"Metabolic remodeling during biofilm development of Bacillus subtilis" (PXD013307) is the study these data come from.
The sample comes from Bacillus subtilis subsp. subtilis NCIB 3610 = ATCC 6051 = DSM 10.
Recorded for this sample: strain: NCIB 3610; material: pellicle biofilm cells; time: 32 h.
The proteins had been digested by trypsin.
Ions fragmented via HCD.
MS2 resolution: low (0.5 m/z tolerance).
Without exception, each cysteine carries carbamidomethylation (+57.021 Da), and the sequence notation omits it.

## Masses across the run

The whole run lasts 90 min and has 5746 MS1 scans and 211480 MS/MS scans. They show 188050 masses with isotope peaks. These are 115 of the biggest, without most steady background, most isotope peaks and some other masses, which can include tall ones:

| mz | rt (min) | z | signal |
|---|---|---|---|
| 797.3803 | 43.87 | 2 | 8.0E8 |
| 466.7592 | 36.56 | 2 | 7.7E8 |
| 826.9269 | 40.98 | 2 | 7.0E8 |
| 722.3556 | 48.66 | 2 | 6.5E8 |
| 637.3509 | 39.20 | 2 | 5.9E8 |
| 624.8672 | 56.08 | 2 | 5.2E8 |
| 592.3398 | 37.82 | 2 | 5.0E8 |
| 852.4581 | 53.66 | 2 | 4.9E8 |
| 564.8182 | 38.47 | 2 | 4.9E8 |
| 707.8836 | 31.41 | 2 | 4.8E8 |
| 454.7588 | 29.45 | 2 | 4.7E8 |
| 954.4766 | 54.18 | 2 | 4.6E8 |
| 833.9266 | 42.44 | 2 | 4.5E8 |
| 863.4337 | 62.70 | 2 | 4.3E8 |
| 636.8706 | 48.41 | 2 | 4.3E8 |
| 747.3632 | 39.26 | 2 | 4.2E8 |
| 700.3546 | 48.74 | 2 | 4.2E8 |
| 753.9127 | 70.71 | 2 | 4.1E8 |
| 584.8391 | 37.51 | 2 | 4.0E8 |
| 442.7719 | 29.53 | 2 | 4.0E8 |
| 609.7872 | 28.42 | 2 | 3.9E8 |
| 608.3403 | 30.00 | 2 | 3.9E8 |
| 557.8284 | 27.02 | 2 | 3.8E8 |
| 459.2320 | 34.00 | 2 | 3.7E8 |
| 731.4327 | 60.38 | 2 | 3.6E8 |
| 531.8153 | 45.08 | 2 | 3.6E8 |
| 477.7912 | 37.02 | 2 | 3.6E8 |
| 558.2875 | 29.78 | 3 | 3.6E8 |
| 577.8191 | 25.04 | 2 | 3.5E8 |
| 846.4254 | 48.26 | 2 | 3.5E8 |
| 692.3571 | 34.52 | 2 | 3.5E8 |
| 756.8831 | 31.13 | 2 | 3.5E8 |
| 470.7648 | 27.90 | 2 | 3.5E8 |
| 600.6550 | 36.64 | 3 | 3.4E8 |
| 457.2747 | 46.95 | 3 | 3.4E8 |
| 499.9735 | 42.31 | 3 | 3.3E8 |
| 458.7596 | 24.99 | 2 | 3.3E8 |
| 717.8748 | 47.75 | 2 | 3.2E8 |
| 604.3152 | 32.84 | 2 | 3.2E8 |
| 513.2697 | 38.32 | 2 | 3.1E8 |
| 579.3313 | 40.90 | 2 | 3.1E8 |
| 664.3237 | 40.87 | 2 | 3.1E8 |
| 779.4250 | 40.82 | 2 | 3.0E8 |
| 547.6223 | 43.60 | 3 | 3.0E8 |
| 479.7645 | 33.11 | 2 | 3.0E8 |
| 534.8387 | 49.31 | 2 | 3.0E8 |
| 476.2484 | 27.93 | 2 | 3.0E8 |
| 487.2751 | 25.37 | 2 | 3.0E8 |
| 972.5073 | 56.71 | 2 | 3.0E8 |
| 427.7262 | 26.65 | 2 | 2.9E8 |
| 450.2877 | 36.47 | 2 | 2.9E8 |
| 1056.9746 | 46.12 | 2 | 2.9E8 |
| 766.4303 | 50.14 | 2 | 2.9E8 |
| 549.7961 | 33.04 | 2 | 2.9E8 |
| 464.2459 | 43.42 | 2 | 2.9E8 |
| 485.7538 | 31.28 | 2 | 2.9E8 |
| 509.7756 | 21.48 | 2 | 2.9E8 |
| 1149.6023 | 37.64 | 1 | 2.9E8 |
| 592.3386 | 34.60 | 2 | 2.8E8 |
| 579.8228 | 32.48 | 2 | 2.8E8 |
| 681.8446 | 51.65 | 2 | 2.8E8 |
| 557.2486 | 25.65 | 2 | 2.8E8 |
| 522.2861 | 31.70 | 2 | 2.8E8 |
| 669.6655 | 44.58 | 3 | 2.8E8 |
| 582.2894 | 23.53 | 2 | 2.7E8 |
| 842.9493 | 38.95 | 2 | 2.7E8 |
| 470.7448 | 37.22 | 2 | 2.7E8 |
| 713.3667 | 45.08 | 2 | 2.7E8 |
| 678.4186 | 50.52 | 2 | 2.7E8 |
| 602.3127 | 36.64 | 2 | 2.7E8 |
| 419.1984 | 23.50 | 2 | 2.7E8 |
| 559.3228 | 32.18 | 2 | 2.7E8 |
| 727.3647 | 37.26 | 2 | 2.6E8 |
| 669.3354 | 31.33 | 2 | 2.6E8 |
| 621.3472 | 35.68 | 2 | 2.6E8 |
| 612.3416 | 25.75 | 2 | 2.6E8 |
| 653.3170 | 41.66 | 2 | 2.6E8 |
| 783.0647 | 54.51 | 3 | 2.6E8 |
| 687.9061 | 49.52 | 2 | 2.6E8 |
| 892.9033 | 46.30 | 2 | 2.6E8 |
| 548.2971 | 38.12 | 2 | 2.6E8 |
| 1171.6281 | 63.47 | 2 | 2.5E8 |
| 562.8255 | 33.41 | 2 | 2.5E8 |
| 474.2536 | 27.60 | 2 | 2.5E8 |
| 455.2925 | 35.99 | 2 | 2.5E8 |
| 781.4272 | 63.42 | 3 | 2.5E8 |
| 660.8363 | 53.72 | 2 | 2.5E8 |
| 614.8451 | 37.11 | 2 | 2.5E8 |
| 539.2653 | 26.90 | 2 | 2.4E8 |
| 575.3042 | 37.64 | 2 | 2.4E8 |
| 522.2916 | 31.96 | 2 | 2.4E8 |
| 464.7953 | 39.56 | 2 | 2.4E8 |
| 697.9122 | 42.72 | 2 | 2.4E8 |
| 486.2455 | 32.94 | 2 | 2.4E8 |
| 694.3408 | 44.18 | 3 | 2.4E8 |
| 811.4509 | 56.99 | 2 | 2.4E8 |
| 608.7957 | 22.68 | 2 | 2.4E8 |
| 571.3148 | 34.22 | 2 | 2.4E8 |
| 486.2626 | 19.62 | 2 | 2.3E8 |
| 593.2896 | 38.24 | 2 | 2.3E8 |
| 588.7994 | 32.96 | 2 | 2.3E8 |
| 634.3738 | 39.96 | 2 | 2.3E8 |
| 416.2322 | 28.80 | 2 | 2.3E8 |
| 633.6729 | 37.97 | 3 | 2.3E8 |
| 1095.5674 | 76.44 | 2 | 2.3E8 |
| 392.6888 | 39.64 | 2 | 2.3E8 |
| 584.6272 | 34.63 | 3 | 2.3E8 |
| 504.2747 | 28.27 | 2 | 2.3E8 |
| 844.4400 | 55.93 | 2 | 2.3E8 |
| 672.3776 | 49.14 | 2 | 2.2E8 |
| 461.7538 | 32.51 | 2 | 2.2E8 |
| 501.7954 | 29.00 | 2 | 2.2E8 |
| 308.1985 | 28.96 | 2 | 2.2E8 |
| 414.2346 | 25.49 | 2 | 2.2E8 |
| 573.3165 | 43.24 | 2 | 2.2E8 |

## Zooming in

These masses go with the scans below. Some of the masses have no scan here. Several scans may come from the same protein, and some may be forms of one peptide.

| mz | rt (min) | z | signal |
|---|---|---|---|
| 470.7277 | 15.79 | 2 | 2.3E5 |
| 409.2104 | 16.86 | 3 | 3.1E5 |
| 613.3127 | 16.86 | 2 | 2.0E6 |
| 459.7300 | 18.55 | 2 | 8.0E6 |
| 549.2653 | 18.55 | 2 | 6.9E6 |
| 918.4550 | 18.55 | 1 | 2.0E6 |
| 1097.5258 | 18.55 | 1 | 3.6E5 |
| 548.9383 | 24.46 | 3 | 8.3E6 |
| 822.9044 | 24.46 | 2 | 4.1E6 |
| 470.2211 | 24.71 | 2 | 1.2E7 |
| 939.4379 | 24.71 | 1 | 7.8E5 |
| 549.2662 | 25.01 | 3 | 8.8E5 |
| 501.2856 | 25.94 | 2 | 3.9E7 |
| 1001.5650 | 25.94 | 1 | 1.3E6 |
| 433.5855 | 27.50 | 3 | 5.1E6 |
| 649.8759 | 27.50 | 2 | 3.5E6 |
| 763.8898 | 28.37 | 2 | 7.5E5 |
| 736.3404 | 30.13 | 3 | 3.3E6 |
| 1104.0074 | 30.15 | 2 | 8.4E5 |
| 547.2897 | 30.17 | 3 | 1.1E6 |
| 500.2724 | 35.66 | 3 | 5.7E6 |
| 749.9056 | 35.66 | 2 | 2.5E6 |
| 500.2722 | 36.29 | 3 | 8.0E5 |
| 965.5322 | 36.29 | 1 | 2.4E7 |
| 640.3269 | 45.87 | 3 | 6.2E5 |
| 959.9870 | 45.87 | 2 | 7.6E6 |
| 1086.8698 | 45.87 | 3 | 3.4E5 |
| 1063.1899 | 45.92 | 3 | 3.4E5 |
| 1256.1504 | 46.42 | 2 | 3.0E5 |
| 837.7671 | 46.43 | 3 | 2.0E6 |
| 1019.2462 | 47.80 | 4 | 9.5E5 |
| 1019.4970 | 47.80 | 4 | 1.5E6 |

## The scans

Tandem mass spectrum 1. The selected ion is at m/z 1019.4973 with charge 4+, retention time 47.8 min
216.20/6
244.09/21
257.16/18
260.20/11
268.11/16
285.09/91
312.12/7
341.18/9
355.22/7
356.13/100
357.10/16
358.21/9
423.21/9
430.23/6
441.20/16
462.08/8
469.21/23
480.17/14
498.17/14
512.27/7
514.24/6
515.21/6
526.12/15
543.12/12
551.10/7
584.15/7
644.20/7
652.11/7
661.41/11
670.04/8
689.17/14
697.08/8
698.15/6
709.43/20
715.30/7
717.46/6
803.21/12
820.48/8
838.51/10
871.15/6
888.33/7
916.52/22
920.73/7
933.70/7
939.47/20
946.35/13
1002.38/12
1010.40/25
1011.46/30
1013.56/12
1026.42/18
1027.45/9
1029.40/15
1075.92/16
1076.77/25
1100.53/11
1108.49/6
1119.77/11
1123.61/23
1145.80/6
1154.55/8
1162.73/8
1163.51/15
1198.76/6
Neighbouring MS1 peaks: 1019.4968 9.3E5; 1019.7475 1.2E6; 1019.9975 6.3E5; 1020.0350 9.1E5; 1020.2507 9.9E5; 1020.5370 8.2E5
Interpretation: GENELTATASTDNGTTDASSPITVTLDQEKPELTLDNPK picked at isotope +1 0.75 / GENELTATASTDN[Deamidated]GTTDASSPITVTLDQEKPELTLDNPK 0.10
Source protein: Bacillopeptidase F (bpr, P16397)
Peak labels under the best match: 244.09 (y2), 1026.42 (y9), 1075.92 (y19++), 526.12 (b5-NH3), 1163.51 (y21++), 946.35 (a10), 543.12 (b5), 1119.77 (y20++), 341.18 (y3-NH3), 1027.45 (y9 M+1), 820.48 (y14++), 1154.55 (y10), 644.20 (b6), 715.30 (b7), 920.73 (y16++), 430.23 (b4), 871.15 (y15++), 515.21 (a5), 1198.76 (y22++)

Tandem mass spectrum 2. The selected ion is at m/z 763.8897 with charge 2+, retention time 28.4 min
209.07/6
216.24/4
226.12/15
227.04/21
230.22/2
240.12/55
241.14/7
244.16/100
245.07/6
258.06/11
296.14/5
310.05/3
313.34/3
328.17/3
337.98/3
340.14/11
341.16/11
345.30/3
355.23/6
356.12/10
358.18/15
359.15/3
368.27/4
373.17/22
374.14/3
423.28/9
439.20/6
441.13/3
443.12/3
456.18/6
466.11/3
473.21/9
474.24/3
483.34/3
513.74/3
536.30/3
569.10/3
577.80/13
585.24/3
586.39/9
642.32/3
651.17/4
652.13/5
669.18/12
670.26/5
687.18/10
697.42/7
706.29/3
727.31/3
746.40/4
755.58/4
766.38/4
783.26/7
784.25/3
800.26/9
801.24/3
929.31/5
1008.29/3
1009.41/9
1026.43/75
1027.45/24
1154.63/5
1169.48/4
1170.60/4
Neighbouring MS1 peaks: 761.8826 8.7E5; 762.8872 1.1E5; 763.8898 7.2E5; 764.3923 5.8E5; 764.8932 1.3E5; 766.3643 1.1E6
Interpretation: DQEKPELTLDNPK 0.99
Source protein: Bacillopeptidase F (bpr, P16397)
Peak labels: 244.16 (y2 or b2), 1026.43 (y9), 1027.45 (y9 M+1), 373.17 (b3), 227.04 (b2-NH3), 226.12 (b2-H2O or y2-H2O), 358.18 (y3), 577.80 (y10++), 340.14 (y3-H2O), 687.18 (y6), 356.12 (b3-NH3), 1009.41 (y9-NH3), 586.39 (y5), 473.21 (y4), 800.26 (y7), 1154.63 (y10), 1169.48 (b10), 513.74 (y9++), 474.24 (y4 M+1), 801.24 (y7 M+1), 483.34 (b4-H2O), 727.31 (b6), 359.15 (y3 M+1), 374.14 (b3 M+1)

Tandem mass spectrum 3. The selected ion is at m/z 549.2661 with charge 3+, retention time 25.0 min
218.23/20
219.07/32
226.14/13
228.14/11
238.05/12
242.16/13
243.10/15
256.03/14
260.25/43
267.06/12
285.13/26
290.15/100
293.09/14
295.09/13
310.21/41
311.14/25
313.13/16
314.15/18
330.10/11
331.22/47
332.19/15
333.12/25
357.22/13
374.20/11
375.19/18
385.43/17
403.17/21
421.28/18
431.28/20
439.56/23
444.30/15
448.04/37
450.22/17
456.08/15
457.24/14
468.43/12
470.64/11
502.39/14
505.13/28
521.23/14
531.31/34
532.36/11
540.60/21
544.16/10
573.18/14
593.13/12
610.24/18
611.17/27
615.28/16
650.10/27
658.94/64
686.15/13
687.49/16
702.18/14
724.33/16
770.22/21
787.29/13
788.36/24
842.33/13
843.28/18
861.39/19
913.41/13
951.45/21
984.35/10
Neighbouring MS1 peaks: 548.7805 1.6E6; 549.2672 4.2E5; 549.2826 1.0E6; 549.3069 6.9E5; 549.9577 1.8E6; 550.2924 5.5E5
Interpretation: GNASPGTTVHIYN[Deamidated]GEK 0.98
Source protein: Bacillopeptidase F (bpr, P16397)
Peak labels: 658.94 (y12++), 448.04 (y4), 531.31 (y9++), 611.17 (y5), 333.12 (y3), 861.39 (y7), 610.24 (y11++), 724.33 (y6), 243.10 (b3), 686.15 (b8 or b14++), 330.10 (b4)

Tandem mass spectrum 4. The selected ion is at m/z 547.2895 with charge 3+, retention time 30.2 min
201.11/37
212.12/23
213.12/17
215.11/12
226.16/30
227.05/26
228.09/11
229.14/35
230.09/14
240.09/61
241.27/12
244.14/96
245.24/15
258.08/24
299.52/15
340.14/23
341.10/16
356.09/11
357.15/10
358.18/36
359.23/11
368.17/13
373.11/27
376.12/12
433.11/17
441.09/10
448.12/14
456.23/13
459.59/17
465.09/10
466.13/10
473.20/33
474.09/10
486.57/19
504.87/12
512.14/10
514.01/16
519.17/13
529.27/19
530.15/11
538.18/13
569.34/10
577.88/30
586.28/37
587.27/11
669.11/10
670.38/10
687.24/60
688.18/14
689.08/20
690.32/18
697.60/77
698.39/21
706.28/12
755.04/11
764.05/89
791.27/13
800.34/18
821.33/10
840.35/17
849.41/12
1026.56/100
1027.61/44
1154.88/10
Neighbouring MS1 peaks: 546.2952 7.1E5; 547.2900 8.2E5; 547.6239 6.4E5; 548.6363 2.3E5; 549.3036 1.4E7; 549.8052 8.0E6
Against scan 2, this peptide measures about 113.08 Da heavier. Recurring here: scan 2's y3, y4, y5, y6, y7, y9, y9++ and y10++. Moved by the same mass: that scan's b6 to 840.35 (b7 here).
Interpretation: LDQEKPELTLDNPK 0.99
Source protein: Bacillopeptidase F (bpr, P16397)
Peak labels: 1026.56 (y9), 244.14 (y2), 764.05 (y13++), 687.24 (y6), 1027.61 (y9 M+1), 201.11 (a2), 586.28 (y5), 358.18 (y3), 229.14 (b2), 473.20 (y4), 226.16 (y2-H2O), 577.88 (y10++), 340.14 (b3-NH3 or y3-H2O), 800.34 (y7), 840.35 (b7), 514.01 (y9++), 688.18 (y6 M+1), 456.23 (y8-H2O++ or y4-NH3), 706.28 (y12++), 587.27 (y5 M+1), 359.23 (y3 M+1), 474.09 (y4 M+1)

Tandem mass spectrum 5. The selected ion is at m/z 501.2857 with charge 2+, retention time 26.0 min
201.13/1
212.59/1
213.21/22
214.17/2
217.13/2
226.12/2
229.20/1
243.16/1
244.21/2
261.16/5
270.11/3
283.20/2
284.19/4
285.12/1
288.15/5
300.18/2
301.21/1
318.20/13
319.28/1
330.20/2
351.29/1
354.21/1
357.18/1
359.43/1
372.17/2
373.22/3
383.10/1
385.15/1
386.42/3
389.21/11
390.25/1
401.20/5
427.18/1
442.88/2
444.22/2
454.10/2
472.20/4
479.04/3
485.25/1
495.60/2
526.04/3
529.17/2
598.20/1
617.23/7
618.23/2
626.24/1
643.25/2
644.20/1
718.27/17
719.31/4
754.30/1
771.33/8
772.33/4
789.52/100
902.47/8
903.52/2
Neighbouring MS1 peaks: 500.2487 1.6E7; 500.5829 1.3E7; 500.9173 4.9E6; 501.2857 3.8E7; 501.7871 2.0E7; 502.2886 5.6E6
Interpretation: VIATDLAGNK 0.99
Source protein: Bacillopeptidase F (bpr, P16397)
Peak labels: 789.52 (y8), 213.21 (b2), 718.27 (y7), 318.20 (y3), 389.21 (y4), 771.33 (y8-H2O), 902.47 (y9), 617.23 (y6), 261.16 (y2), 472.20 (a5), 284.19 (b3), 719.31 (y7 M+1), 442.88 (y9-H2O++), 244.21 (y2-NH3), 903.52 (y9 M+1), 618.23 (y6 M+1), 390.25 (y4 M+1)

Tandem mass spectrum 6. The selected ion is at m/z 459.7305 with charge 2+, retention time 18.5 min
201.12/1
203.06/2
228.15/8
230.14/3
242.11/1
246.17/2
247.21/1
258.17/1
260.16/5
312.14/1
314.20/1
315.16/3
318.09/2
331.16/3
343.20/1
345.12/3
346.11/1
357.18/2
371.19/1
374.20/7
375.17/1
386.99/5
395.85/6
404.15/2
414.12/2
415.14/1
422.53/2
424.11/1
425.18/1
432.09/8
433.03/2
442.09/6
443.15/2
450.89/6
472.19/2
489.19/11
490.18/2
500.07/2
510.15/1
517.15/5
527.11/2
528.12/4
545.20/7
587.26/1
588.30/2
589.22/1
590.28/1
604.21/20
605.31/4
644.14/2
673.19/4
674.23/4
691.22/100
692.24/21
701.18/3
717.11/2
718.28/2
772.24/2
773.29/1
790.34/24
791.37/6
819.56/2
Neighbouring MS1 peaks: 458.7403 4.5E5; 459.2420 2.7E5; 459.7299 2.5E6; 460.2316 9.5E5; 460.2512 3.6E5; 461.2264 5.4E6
Interpretation: GAVSDDNLK 0.99
Source protein: Bacillopeptidase F (bpr, P16397)
Peak labels: 691.22 (y6), 790.34 (y7), 692.24 (y6 M+1), 604.21 (y5), 489.19 (y4), 228.15 (b3), 545.20 (b6), 374.20 (y3), 395.85 (y7++), 791.37 (y7 M+1), 260.16 (y2), 517.15 (a6), 605.31 (y5 M+1), 673.19 (y6-H2O), 315.16 (b4), 472.19 (y4-NH3), 772.24 (b8), 357.18 (y3-NH3), 490.18 (y4 M+1), 375.17 (y3 M+1)

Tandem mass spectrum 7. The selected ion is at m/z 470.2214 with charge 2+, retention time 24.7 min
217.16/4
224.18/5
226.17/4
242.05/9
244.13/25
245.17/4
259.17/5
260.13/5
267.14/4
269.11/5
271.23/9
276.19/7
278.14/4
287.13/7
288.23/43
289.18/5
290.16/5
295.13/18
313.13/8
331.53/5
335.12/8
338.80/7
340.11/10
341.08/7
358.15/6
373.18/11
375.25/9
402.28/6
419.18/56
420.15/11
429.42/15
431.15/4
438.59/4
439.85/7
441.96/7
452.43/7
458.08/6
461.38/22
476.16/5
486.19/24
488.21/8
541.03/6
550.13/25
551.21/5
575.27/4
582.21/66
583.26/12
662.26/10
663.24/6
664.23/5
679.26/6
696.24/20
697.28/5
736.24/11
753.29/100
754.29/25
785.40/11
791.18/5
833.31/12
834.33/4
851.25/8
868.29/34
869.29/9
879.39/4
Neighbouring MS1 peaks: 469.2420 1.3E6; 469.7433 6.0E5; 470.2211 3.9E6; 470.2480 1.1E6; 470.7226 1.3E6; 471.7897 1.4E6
Interpretation: ADGNYMIR 0.98
Source protein: Bacillopeptidase F (bpr, P16397)
Peak labels: 753.29 (y6), 582.21 (y4), 419.18 (y3), 288.23 (y2), 868.29 (y7), 244.13 (b3), 754.29 (y6 M+1), 461.38 (prec-H2O++), 696.24 (y5), 583.26 (y4 M+1), 420.15 (y3 M+1), 736.24 (y6-NH3), 340.11 (b4-H2O), 869.29 (y7 M+1), 851.25 (y7-NH3), 358.15 (b4), 679.26 (y5-NH3), 697.28 (y5 M+1)

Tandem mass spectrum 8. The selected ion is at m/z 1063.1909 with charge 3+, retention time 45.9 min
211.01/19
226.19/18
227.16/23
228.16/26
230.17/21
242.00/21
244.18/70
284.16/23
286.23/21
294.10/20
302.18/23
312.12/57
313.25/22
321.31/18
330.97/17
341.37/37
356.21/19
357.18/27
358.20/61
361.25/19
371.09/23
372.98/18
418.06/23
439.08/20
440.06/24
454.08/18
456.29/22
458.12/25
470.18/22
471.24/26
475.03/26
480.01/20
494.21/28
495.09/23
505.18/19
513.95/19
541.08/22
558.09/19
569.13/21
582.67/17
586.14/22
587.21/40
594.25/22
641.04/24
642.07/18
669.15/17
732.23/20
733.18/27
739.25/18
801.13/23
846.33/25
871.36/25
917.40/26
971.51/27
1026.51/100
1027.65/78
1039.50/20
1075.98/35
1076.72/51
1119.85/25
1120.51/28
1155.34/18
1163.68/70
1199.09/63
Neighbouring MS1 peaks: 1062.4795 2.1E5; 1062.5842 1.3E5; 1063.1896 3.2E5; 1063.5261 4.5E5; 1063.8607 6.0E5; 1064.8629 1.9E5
Relative to scan 4, the neutral mass is about 1547.70 Da heavier. The peaks in common include that scan's y2, y3, y5, y9 and y9++.
Interpretation: STDNGTTDASSPITVTLDQEKPELTLDNPK 0.90
Source protein: Bacillopeptidase F (bpr, P16397)
Peak labels: 1026.51 (y9), 244.18 (y2), 1199.09 (y22++), 358.20 (y3), 1075.98 (y19++), 971.51 (y17++), 475.03 (b5), 1119.85 (y20++), 458.12 (b5-NH3), 846.33 (b9-NH3), 227.16 (y2-NH3), 418.06 (b4), 586.14 (y5), 513.95 (y9++), 226.19 (y2-H2O)

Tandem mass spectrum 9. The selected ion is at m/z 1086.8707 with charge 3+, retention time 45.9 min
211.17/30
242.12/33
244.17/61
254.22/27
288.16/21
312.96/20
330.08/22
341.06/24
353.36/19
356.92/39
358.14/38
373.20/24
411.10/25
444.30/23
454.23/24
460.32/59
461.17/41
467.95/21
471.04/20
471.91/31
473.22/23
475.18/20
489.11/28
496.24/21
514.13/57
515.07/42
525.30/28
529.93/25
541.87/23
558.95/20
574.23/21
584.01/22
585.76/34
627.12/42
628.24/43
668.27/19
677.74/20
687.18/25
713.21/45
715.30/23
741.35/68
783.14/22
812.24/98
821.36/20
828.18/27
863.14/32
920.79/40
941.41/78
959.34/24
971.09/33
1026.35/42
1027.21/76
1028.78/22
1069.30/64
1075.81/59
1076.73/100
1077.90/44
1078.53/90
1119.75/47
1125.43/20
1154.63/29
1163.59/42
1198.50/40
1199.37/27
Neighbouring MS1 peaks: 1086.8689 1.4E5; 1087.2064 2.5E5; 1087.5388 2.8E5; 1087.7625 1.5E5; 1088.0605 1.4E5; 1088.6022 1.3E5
Compared with scan 8, this peptide measures about 71.04 Da heavier. The peaks in common include that scan's y2, y9, y17++, y19++ and y20++. Shifted by that mass: that scan's b4 to 489.11 (b5 here).
Interpretation: ASTDNGTTDASSPITVTLDQEKPELTLDNPK 0.90
Source protein: Bacillopeptidase F (bpr, P16397)
Peak labels: 244.17 (y2), 1075.81 (y19++), 1119.75 (y20++), 1026.35 (y9), 1163.59 (y21++), 1198.50 (y22++), 920.79 (y16++), 971.09 (y17++), 863.14 (b9), 1154.63 (y10), 489.11 (b5), 687.18 (y6), 341.06 (y3-NH3), 473.22 (y4), 471.04 (b5-H2O)

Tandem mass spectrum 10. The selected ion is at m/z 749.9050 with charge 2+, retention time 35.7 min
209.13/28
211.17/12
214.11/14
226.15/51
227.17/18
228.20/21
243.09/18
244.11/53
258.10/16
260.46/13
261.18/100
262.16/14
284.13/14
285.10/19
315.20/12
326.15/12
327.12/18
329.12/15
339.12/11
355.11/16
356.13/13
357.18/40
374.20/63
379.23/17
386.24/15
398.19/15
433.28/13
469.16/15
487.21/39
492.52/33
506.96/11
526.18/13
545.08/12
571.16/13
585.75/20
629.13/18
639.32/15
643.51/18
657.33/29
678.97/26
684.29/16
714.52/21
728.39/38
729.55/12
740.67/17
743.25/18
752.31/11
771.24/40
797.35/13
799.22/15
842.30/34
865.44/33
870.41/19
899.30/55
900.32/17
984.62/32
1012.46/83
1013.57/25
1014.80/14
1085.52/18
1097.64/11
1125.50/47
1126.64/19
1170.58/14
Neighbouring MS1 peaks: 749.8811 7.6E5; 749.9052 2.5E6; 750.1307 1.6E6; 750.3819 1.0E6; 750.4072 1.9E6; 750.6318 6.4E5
Interpretation: AAADGTFHAGIILNK 0.99
Source protein: Bacillopeptidase F (bpr, P16397)
Peak labels: 261.18 (y2), 1012.46 (y9), 374.20 (y3), 899.30 (b10), 1125.50 (b12), 771.24 (b8), 357.18 (y3-NH3), 487.21 (y4), 728.39 (y7), 842.30 (b9), 865.44 (y8), 657.33 (y6), 678.97 (y13++), 1013.57 (y9 M+1), 714.52 (y14++), 585.75 (y11++), 1126.64 (b12 M+1), 743.25 (a8), 243.09 (y2-H2O), 643.51 (y12++), 900.32 (b10 M+1), 386.24 (b5 or b8++), 639.32 (y6-H2O), 469.16 (b6-H2O), 329.12 (b4), 214.11 (b3), 1170.58 (y11), 433.28 (y8++), 729.55 (y7 M+1), 506.96 (y9++ or b11++)

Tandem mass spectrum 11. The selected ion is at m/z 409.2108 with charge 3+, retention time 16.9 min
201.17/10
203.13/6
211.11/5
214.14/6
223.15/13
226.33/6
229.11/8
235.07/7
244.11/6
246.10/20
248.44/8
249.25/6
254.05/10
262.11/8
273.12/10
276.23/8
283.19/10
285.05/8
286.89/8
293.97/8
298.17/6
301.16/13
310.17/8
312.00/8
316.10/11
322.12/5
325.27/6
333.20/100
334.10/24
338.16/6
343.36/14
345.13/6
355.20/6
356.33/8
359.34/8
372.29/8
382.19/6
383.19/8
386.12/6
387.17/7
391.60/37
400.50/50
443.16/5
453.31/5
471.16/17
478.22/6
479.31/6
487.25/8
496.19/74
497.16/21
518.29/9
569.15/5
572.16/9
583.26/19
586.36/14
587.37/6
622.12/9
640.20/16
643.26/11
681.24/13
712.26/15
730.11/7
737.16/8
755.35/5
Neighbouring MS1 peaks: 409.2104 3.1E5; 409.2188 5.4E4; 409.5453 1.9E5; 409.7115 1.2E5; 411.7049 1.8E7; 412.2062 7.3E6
Interpretation: KATVADGSYSAR 0.99
Source protein: Bacillopeptidase F (bpr, P16397)
Peak labels: 333.20 (y3), 496.19 (y4), 497.16 (y4 M+1), 246.10 (y2), 583.26 (y5), 471.16 (b5), 640.20 (y6), 586.36 (b6), 301.16 (b3), 643.26 (b7), 316.10 (y3-NH3), 273.12 (a3), 383.19 (b4-NH3), 229.11 (y2-NH3), 478.22 (y4-H2O), 382.19 (b4-H2O), 587.37 (b6 M+1), 755.35 (y7), 322.12 (b7++)

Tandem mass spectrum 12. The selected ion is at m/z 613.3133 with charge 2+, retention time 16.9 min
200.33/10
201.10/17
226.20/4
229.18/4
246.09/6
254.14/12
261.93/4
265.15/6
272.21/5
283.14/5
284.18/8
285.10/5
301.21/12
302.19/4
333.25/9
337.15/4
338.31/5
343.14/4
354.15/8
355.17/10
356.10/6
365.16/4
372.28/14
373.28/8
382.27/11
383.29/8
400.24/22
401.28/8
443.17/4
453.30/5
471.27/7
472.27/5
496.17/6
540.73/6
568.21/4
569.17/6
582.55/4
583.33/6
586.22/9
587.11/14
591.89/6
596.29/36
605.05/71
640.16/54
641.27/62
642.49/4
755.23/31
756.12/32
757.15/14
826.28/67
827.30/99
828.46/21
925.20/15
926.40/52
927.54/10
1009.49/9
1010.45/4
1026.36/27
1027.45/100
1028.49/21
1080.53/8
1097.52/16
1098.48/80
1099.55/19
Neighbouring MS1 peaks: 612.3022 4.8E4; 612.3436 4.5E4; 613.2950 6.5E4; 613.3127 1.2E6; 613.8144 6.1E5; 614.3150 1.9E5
Same neutral mass as scan 11, in a different charge state and at about the same time. Shared peaks include scan 11's b5, b6, y2, y3, y4, y5, y6 and y7.
Interpretation: KATVADGSYSAR 0.99
Source protein: Bacillopeptidase F (bpr, P16397)
Peak labels: 605.05 (prec-NH3++), 826.28 (y8), 640.16 (y6), 755.23 (y7), 1026.36 (y10), 400.24 (b4), 1097.52 (y11), 925.20 (y9), 372.28 (a4), 301.21 (b3), 382.27 (b4-H2O), 586.22 (b6), 333.25 (y3), 284.18 (b3-NH3), 401.28 (b4 M+1), 471.27 (b5), 569.17 (b6-NH3), 583.33 (y5), 496.17 (y4), 246.09 (y2), 283.14 (b3-H2O), 453.30 (b5-H2O), 568.21 (b6-H2O), 229.18 (y2-NH3), 443.17 (a5)

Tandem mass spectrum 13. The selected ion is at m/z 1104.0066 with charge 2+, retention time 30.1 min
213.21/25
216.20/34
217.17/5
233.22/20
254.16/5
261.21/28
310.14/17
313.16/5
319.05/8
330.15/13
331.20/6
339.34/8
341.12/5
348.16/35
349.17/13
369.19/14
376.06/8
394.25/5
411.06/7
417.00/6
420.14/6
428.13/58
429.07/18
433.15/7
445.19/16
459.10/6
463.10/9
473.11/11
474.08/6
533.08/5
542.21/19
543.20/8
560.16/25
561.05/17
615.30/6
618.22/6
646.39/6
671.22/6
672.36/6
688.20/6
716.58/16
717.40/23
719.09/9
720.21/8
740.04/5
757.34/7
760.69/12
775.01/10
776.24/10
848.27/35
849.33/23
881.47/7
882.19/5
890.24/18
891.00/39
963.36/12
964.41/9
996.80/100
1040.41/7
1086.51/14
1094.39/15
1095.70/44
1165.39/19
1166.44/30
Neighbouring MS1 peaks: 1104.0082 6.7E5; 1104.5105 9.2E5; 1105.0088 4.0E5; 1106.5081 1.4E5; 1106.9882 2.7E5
Interpretation: SKPDPYSPGLAMDETGQNSGR 0.99
Source protein: Bacillopeptidase F (bpr, P16397)
Peak labels: 996.80 (y19++), 428.13 (b4), 848.27 (y8), 216.20 (b2), 849.33 (y8 M+1), 1165.39 (y11), 429.07 (b4 M+1), 890.24 (y17++), 1094.39 (y10), 963.36 (y9), 964.41 (y9 M+1), 319.05 (y3), 757.34 (b7-H2O), 411.06 (b4-NH3), 433.15 (y4), 618.22 (y6), 671.22 (b6-NH3), 688.20 (b6), 313.16 (b3)

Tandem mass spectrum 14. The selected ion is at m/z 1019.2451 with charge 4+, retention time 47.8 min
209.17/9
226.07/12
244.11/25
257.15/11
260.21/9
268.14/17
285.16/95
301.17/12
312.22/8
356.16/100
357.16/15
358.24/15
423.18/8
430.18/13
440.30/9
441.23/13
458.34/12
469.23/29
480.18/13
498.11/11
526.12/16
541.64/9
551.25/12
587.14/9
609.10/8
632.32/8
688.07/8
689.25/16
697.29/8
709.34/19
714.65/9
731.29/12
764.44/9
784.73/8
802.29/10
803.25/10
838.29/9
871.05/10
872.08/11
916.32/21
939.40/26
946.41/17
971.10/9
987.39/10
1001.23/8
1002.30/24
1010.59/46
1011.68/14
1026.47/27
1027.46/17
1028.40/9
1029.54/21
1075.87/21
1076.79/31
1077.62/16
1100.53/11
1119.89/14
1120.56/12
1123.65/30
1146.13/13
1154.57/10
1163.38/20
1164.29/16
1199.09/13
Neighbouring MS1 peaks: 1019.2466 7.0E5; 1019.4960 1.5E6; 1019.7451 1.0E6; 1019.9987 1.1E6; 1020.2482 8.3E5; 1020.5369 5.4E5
Relative to scan 9, the neutral mass is about 815.36 Da heavier. Shared peaks include that scan's y2, y9, y10, y17++, y20++ and y21++.
Interpretation: GENELTATASTDNGTTDASSPITVTLDQEKPELTLDNPK 0.90
Source protein: Bacillopeptidase F (bpr, P16397)
Peak labels: 1010.59 (b21++), 1026.47 (y9), 244.11 (y2), 1163.38 (y21++), 1027.46 (y9 M+1), 526.12 (b5-NH3), 1119.89 (y20++), 430.18 (b4), 1199.09 (y22++), 226.07 (y2-H2O), 301.17 (b3), 871.05 (y15++), 1154.57 (y10), 971.10 (y17++), 697.29 (b7-H2O)

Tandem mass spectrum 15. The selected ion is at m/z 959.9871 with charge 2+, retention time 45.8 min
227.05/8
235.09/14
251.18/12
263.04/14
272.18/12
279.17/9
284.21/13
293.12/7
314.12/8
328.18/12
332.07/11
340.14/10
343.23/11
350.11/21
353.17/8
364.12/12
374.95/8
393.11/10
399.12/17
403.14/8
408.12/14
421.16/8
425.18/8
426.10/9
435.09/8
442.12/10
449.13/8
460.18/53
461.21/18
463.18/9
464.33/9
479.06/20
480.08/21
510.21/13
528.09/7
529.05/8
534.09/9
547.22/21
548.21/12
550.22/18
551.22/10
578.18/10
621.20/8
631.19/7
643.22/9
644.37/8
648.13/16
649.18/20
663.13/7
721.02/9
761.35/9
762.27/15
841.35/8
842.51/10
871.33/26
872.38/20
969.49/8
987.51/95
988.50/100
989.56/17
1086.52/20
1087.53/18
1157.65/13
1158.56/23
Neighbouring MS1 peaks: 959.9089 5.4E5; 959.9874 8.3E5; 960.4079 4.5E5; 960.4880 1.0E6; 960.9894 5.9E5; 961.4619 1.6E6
Interpretation: ALVDYEAAVPEITSPTDK 0.99
Source protein: Bacillopeptidase F (bpr, P16397)
Peak labels: 987.51 (y9), 460.18 (y4), 1158.56 (b11), 547.22 (y5), 1086.52 (y10), 461.21 (y4 M+1), 399.12 (b4), 648.13 (y6), 762.27 (b7), 284.21 (b3), 1157.65 (y11), 442.12 (y4-H2O), 761.35 (y7), 969.49 (y9-H2O), 663.13 (a6), 631.19 (y6-NH3)

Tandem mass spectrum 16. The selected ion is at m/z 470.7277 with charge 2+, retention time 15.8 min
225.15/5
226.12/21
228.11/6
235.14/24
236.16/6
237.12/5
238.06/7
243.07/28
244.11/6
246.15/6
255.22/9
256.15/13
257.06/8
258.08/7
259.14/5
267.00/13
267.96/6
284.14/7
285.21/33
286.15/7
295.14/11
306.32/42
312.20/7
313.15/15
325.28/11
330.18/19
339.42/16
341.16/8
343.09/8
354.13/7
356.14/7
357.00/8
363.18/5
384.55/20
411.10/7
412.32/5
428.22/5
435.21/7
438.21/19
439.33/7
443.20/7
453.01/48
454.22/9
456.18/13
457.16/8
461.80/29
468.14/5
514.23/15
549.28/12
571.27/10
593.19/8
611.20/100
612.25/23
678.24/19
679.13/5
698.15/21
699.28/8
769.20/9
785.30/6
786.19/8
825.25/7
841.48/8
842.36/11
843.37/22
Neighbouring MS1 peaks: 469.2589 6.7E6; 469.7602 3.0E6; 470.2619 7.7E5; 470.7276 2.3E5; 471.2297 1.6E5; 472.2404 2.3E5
Relative to scan 3, the neutral mass is about 705.34 Da lighter. Shared peaks include scan 3's b3 and b4. Moved by the same mass, divided by the ion's charge: scan 3's y12++ to 306.32 (y6++ here).
Interpretation: GNASPGTTVH 0.99
Source protein: Bacillopeptidase F (bpr, P16397)
Peak labels: 611.20 (y6), 306.32 (y6++), 461.80 (prec-H2O++), 243.07 (b3), 612.25 (y6 M+1), 698.15 (y7), 226.12 (b3-NH3), 330.18 (b4), 313.15 (b4-NH3), 514.23 (y5), 769.20 (y8), 255.22 (y2), 699.28 (y7 M+1), 593.19 (y6-H2O), 356.14 (y3), 312.20 (b4-H2O), 785.30 (b9), 225.15 (b3-H2O)

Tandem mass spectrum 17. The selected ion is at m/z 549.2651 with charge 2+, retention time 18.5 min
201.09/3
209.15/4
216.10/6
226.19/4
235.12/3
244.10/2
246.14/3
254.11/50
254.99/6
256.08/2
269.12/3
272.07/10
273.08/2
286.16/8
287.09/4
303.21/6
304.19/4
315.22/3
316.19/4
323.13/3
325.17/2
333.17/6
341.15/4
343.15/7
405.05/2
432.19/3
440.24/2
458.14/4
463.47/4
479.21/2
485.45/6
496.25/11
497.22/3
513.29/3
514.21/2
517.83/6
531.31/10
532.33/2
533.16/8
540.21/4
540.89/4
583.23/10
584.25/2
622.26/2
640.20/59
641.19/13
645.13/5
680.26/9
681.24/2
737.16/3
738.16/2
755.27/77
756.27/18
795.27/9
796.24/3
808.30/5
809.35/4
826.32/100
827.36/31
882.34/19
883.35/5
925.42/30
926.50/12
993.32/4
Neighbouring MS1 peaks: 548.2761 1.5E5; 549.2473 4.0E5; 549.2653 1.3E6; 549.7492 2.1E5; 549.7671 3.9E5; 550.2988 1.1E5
Compared with scan 11, this peptide measures about 128.09 Da lighter. Recurring here: scan 11's y2, y3, y4, y5, y6 and y7. Moved by the same mass: scan 11's b5 to 343.15 (b4 here), b6 to 458.14 (b5 here).
Interpretation: ATVADGSYSAR 0.99
Source protein: Bacillopeptidase F (bpr, P16397)
Peak labels: 826.32 (y8), 755.27 (y7), 640.20 (y6), 254.11 (b3-H2O), 827.36 (y8 M+1), 925.42 (y9), 756.27 (y7 M+1), 641.19 (y6 M+1), 926.50 (y9 M+1), 496.25 (y4), 272.07 (b3), 583.23 (y5), 343.15 (b4), 333.17 (y3), 808.30 (y8-H2O), 458.14 (b5), 316.19 (y3-NH3), 246.14 (y2), 622.26 (y6-H2O), 325.17 (b4-H2O), 244.10 (a3), 440.24 (b5-H2O), 479.21 (y4-NH3)

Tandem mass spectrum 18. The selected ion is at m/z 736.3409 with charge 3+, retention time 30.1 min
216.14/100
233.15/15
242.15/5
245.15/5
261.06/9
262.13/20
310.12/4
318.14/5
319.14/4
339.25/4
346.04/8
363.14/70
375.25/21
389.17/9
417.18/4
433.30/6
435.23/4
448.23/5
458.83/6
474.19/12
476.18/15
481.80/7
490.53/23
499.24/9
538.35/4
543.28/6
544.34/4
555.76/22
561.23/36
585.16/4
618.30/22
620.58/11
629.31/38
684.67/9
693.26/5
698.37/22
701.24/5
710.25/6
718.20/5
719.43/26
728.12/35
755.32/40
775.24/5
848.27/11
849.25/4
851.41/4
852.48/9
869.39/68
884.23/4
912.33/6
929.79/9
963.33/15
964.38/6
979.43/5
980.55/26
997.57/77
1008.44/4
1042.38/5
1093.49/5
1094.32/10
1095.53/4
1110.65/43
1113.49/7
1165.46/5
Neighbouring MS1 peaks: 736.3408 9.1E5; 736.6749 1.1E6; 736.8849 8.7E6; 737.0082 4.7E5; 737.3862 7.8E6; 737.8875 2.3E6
Same neutral mass as scan 13, at another charge and at about the same time. Recurring here: scan 13's b2, y4, y6, y8, y9, y10 and y11.
Interpretation: SKPDPYSPGLAMDETGQNSGR 0.99
Source protein: Bacillopeptidase F (bpr, P16397)
Peak labels: 216.14 (b2), 561.23 (y5), 719.43 (y7), 618.30 (y6), 963.33 (y9), 848.27 (y8), 1094.32 (y10), 1113.49 (b11), 964.38 (y9 M+1), 543.28 (y5-H2O), 912.33 (b9-NH3), 433.30 (y4), 775.24 (b7), 979.43 (b19-H2O++), 1165.46 (y11), 1042.38 (b10), 849.25 (y8 M+1)

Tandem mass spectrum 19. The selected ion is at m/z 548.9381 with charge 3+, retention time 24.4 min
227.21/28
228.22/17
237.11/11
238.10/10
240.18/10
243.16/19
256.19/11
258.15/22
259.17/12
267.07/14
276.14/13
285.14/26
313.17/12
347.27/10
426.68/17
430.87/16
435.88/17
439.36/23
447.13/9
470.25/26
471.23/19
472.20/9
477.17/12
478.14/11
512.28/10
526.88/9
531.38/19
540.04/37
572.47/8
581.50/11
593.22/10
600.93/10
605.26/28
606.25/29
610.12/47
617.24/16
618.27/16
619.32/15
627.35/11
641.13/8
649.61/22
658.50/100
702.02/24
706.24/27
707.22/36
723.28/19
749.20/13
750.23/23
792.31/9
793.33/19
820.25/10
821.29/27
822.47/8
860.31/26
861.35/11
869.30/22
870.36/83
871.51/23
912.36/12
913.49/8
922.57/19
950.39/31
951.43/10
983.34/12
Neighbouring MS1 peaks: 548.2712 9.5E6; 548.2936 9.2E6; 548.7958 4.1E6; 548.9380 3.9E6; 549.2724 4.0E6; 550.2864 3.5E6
Interpretation: GNASPGTTVHIYNGEK 0.99
Source protein: Bacillopeptidase F (bpr, P16397)
Peak labels: 658.50 (y12++), 610.12 (y5), 860.31 (y7), 702.02 (y13++), 243.16 (b3), 723.28 (y6), 276.14 (y2), 581.50 (y10++), 861.35 (y7 M+1), 593.22 (y5-NH3), 447.13 (y4)

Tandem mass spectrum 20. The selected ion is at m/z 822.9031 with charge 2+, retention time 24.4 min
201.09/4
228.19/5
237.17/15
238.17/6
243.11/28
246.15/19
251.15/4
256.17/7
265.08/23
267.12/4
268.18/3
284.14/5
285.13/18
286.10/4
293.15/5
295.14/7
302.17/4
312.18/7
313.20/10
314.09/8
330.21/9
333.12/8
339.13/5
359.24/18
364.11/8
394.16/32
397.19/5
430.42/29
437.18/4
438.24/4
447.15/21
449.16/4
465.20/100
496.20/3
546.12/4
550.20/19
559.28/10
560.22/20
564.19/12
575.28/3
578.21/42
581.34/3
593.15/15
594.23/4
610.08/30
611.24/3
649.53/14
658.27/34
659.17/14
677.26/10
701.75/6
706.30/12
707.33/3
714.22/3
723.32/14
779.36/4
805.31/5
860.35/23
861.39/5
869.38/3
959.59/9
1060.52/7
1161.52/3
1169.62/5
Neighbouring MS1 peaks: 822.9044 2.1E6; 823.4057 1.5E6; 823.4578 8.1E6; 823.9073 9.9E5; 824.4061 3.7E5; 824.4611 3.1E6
Same neutral mass as scan 19, at another charge and at about the same time. The peaks in common include that scan's b3, y4, y6, y7, y10++, y12++ and y13++.
Interpretation: GNASPGTTVHIYNGEK 0.99
Source protein: Bacillopeptidase F (bpr, P16397)
Peak labels: 658.27 (y12++), 610.08 (y5 or y11++), 243.11 (b3), 860.35 (y7), 447.15 (y4), 593.15 (y5-NH3), 723.32 (y6), 706.30 (y6-NH3), 313.20 (b4-NH3), 959.59 (y8), 330.21 (b4), 333.12 (y3), 1060.52 (y9), 312.18 (b4-H2O), 701.75 (y13++), 861.39 (y7 M+1), 594.23 (y5-NH3 M+1), 302.17 (a4), 707.33 (y6-NH3 M+1), 581.34 (y10++), 1161.52 (y10)

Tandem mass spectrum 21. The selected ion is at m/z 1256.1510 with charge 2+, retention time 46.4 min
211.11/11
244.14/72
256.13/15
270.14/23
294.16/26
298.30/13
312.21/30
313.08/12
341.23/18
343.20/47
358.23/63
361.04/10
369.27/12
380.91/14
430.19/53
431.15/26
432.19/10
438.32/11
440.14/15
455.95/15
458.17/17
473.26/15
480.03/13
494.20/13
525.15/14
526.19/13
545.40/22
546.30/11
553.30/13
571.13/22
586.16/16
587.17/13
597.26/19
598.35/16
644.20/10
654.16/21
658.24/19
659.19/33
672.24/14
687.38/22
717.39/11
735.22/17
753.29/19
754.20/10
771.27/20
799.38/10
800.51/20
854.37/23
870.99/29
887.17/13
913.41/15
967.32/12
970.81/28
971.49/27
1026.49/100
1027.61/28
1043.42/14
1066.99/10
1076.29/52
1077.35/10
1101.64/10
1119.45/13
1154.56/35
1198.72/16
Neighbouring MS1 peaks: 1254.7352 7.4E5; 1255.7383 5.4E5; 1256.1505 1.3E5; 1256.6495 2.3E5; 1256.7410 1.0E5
Compared with scan 8, the neutral mass is about 676.26 Da lighter. Shared peaks include that scan's y2, y3, y5, y9, y19++ and y22++.
Interpretation: DASSPITVTLDQEKPELTLDNPK 0.99
Source protein: Bacillopeptidase F (bpr, P16397)
Peak labels: 1026.49 (y9), 244.14 (y2), 358.23 (y3), 430.19 (a5), 1076.29 (y19++), 343.20 (b4-H2O), 1154.56 (y10), 870.99 (y15++), 1027.61 (y9 M+1), 854.37 (b9-H2O), 571.13 (b6), 687.38 (y6), 654.16 (b7-H2O), 771.27 (b8), 800.51 (y7), 753.29 (b8-H2O), 341.23 (y3-NH3), 458.17 (b5), 1198.72 (y22++), 586.16 (y5), 256.13 (b3-H2O), 473.26 (y4), 440.14 (b5-H2O), 672.24 (b7), 553.30 (b6-H2O), 644.20 (a7), 361.04 (b4), 754.20 (b8-H2O M+1)

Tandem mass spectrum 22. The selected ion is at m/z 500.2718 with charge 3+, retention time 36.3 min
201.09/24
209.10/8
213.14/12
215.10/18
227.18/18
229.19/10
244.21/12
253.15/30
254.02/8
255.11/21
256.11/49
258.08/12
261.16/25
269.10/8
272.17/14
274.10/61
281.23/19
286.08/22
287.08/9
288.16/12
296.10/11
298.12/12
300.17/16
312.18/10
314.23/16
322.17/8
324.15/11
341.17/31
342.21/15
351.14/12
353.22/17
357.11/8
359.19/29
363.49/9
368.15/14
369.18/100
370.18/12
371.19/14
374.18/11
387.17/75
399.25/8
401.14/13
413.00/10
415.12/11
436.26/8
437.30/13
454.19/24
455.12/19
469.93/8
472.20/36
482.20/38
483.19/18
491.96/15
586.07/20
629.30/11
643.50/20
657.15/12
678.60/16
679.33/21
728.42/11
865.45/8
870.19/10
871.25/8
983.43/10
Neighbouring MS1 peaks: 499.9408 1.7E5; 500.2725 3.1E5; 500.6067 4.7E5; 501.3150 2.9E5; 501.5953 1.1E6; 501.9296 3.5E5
Same neutral mass as scan 10, at another charge. Shared peaks include scan 10's y2, y3, y7, y8, y11++ and y12++.
Interpretation: AAADGTFHAGIILNK 0.90
Source protein: Bacillopeptidase F (bpr, P16397)
Peak labels: 261.16 (y2), 586.07 (y11++), 643.50 (y12++), 368.15 (b5-H2O), 374.18 (y3), 728.42 (y7), 865.45 (y8), 357.11 (y3-NH3)

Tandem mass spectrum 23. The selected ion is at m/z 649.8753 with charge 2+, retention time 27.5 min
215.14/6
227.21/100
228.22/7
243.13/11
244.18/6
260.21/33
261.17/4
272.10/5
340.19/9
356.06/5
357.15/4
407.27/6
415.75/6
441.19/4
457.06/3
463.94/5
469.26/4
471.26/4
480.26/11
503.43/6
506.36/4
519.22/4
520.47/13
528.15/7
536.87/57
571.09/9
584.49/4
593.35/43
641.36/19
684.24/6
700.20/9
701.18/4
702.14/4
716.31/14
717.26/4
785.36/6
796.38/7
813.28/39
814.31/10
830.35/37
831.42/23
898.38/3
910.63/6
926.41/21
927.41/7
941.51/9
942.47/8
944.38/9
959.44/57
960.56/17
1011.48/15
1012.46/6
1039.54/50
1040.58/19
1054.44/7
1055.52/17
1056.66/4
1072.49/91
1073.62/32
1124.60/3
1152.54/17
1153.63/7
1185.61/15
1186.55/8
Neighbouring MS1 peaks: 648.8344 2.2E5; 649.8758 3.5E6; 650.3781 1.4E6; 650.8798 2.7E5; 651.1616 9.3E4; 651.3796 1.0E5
Interpretation: ILLENGRNEIK 0.99
Source protein: Bacillopeptidase F (bpr, P16397)
Peak labels: 227.21 (b2), 1072.49 (y9), 959.44 (y8), 536.87 (y9++), 1039.54 (b9), 593.35 (y10++), 830.35 (y7), 260.21 (y2), 1073.62 (y9 M+1), 831.42 (y7 M+1), 1040.58 (b9 M+1), 1152.54 (b10), 1055.52 (y9-NH3), 960.56 (y8 M+1), 1011.48 (a9), 1185.61 (y10), 716.31 (y6), 520.47 (b9++), 243.13 (y2-NH3), 480.26 (y8++), 941.51 (y8-H2O), 340.19 (b3), 1186.55 (y10 M+1), 796.38 (b7), 1153.63 (b10 M+1), 1054.44 (y9-H2O), 910.63 (b8), 503.43 (y4), 415.75 (y7++), 1056.66 (y9-NH3 M+1), 469.26 (b4), 717.26 (y6 M+1), 441.19 (a4), 1124.60 (a10)

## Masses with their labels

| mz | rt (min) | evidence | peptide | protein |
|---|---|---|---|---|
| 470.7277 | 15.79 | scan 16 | GNASPGTTVH | bpr |
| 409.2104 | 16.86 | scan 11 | KATVADGSYSAR | bpr |
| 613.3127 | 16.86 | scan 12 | KATVADGSYSAR | bpr |
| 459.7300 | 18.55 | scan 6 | GAVSDDNLK | bpr |
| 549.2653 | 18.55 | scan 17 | ATVADGSYSAR | bpr |
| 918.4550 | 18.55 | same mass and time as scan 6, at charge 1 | GAVSDDNLK | bpr |
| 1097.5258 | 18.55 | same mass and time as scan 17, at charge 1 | ATVADGSYSAR | bpr |
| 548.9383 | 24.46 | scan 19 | GNASPGTTVHIYNGEK | bpr |
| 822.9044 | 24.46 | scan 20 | GNASPGTTVHIYNGEK | bpr |
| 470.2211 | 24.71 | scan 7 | ADGNYMIR | bpr |
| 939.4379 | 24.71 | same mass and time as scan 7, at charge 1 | ADGNYMIR | bpr |
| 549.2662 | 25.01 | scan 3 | GNASPGTTVHIYN[Deamidated]GEK | bpr |
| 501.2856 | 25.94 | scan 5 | VIATDLAGNK | bpr |
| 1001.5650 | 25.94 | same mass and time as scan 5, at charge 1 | VIATDLAGNK | bpr |
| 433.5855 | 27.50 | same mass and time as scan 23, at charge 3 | ILLENGRNEIK | bpr |
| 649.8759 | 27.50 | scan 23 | ILLENGRNEIK | bpr |
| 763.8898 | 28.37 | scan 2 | DQEKPELTLDNPK | bpr |
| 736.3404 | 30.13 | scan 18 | SKPDPYSPGLAMDETGQNSGR | bpr |
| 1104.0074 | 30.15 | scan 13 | SKPDPYSPGLAMDETGQNSGR | bpr |
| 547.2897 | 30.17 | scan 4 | LDQEKPELTLDNPK | bpr |
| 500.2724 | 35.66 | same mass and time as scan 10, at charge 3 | AAADGTFHAGIILNK | bpr |
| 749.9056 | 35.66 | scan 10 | AAADGTFHAGIILNK | bpr |
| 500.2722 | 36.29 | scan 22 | AAADGTFHAGIILNK | bpr |
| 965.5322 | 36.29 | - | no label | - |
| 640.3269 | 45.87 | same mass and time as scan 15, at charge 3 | ALVDYEAAVPEITSPTDK | bpr |
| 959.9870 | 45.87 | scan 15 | ALVDYEAAVPEITSPTDK | bpr |
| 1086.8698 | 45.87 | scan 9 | ASTDNGTTDASSPITVTLDQEKPELTLDNPK | bpr |
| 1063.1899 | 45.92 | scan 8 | STDNGTTDASSPITVTLDQEKPELTLDNPK | bpr |
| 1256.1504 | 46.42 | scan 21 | DASSPITVTLDQEKPELTLDNPK | bpr |
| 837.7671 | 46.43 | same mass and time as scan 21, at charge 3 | DASSPITVTLDQEKPELTLDNPK | bpr |
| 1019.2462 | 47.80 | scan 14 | GENELTATASTDNGTTDASSPITVTLDQEKPELTLDNPK | bpr |
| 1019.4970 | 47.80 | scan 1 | GENELTATASTDNGTTDASSPITVTLDQEKPELTLDNPK picked at isotope +1 (uncertain) | bpr |

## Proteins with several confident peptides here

- Scans 1, 2, 3, 4, 5, 6, 7, 8, 9, 10, 11, 12, 13, 14, 15, 16, 17, 18, 19, 20, 21, 22 and 23: 17 peptides of Bacillopeptidase F (bpr, P16397). These scans cover residues 1105-1125, 1140-1165, 1177-1192, 1199-1252, 1266-1274 and 1282-1314 of its 1433 residues.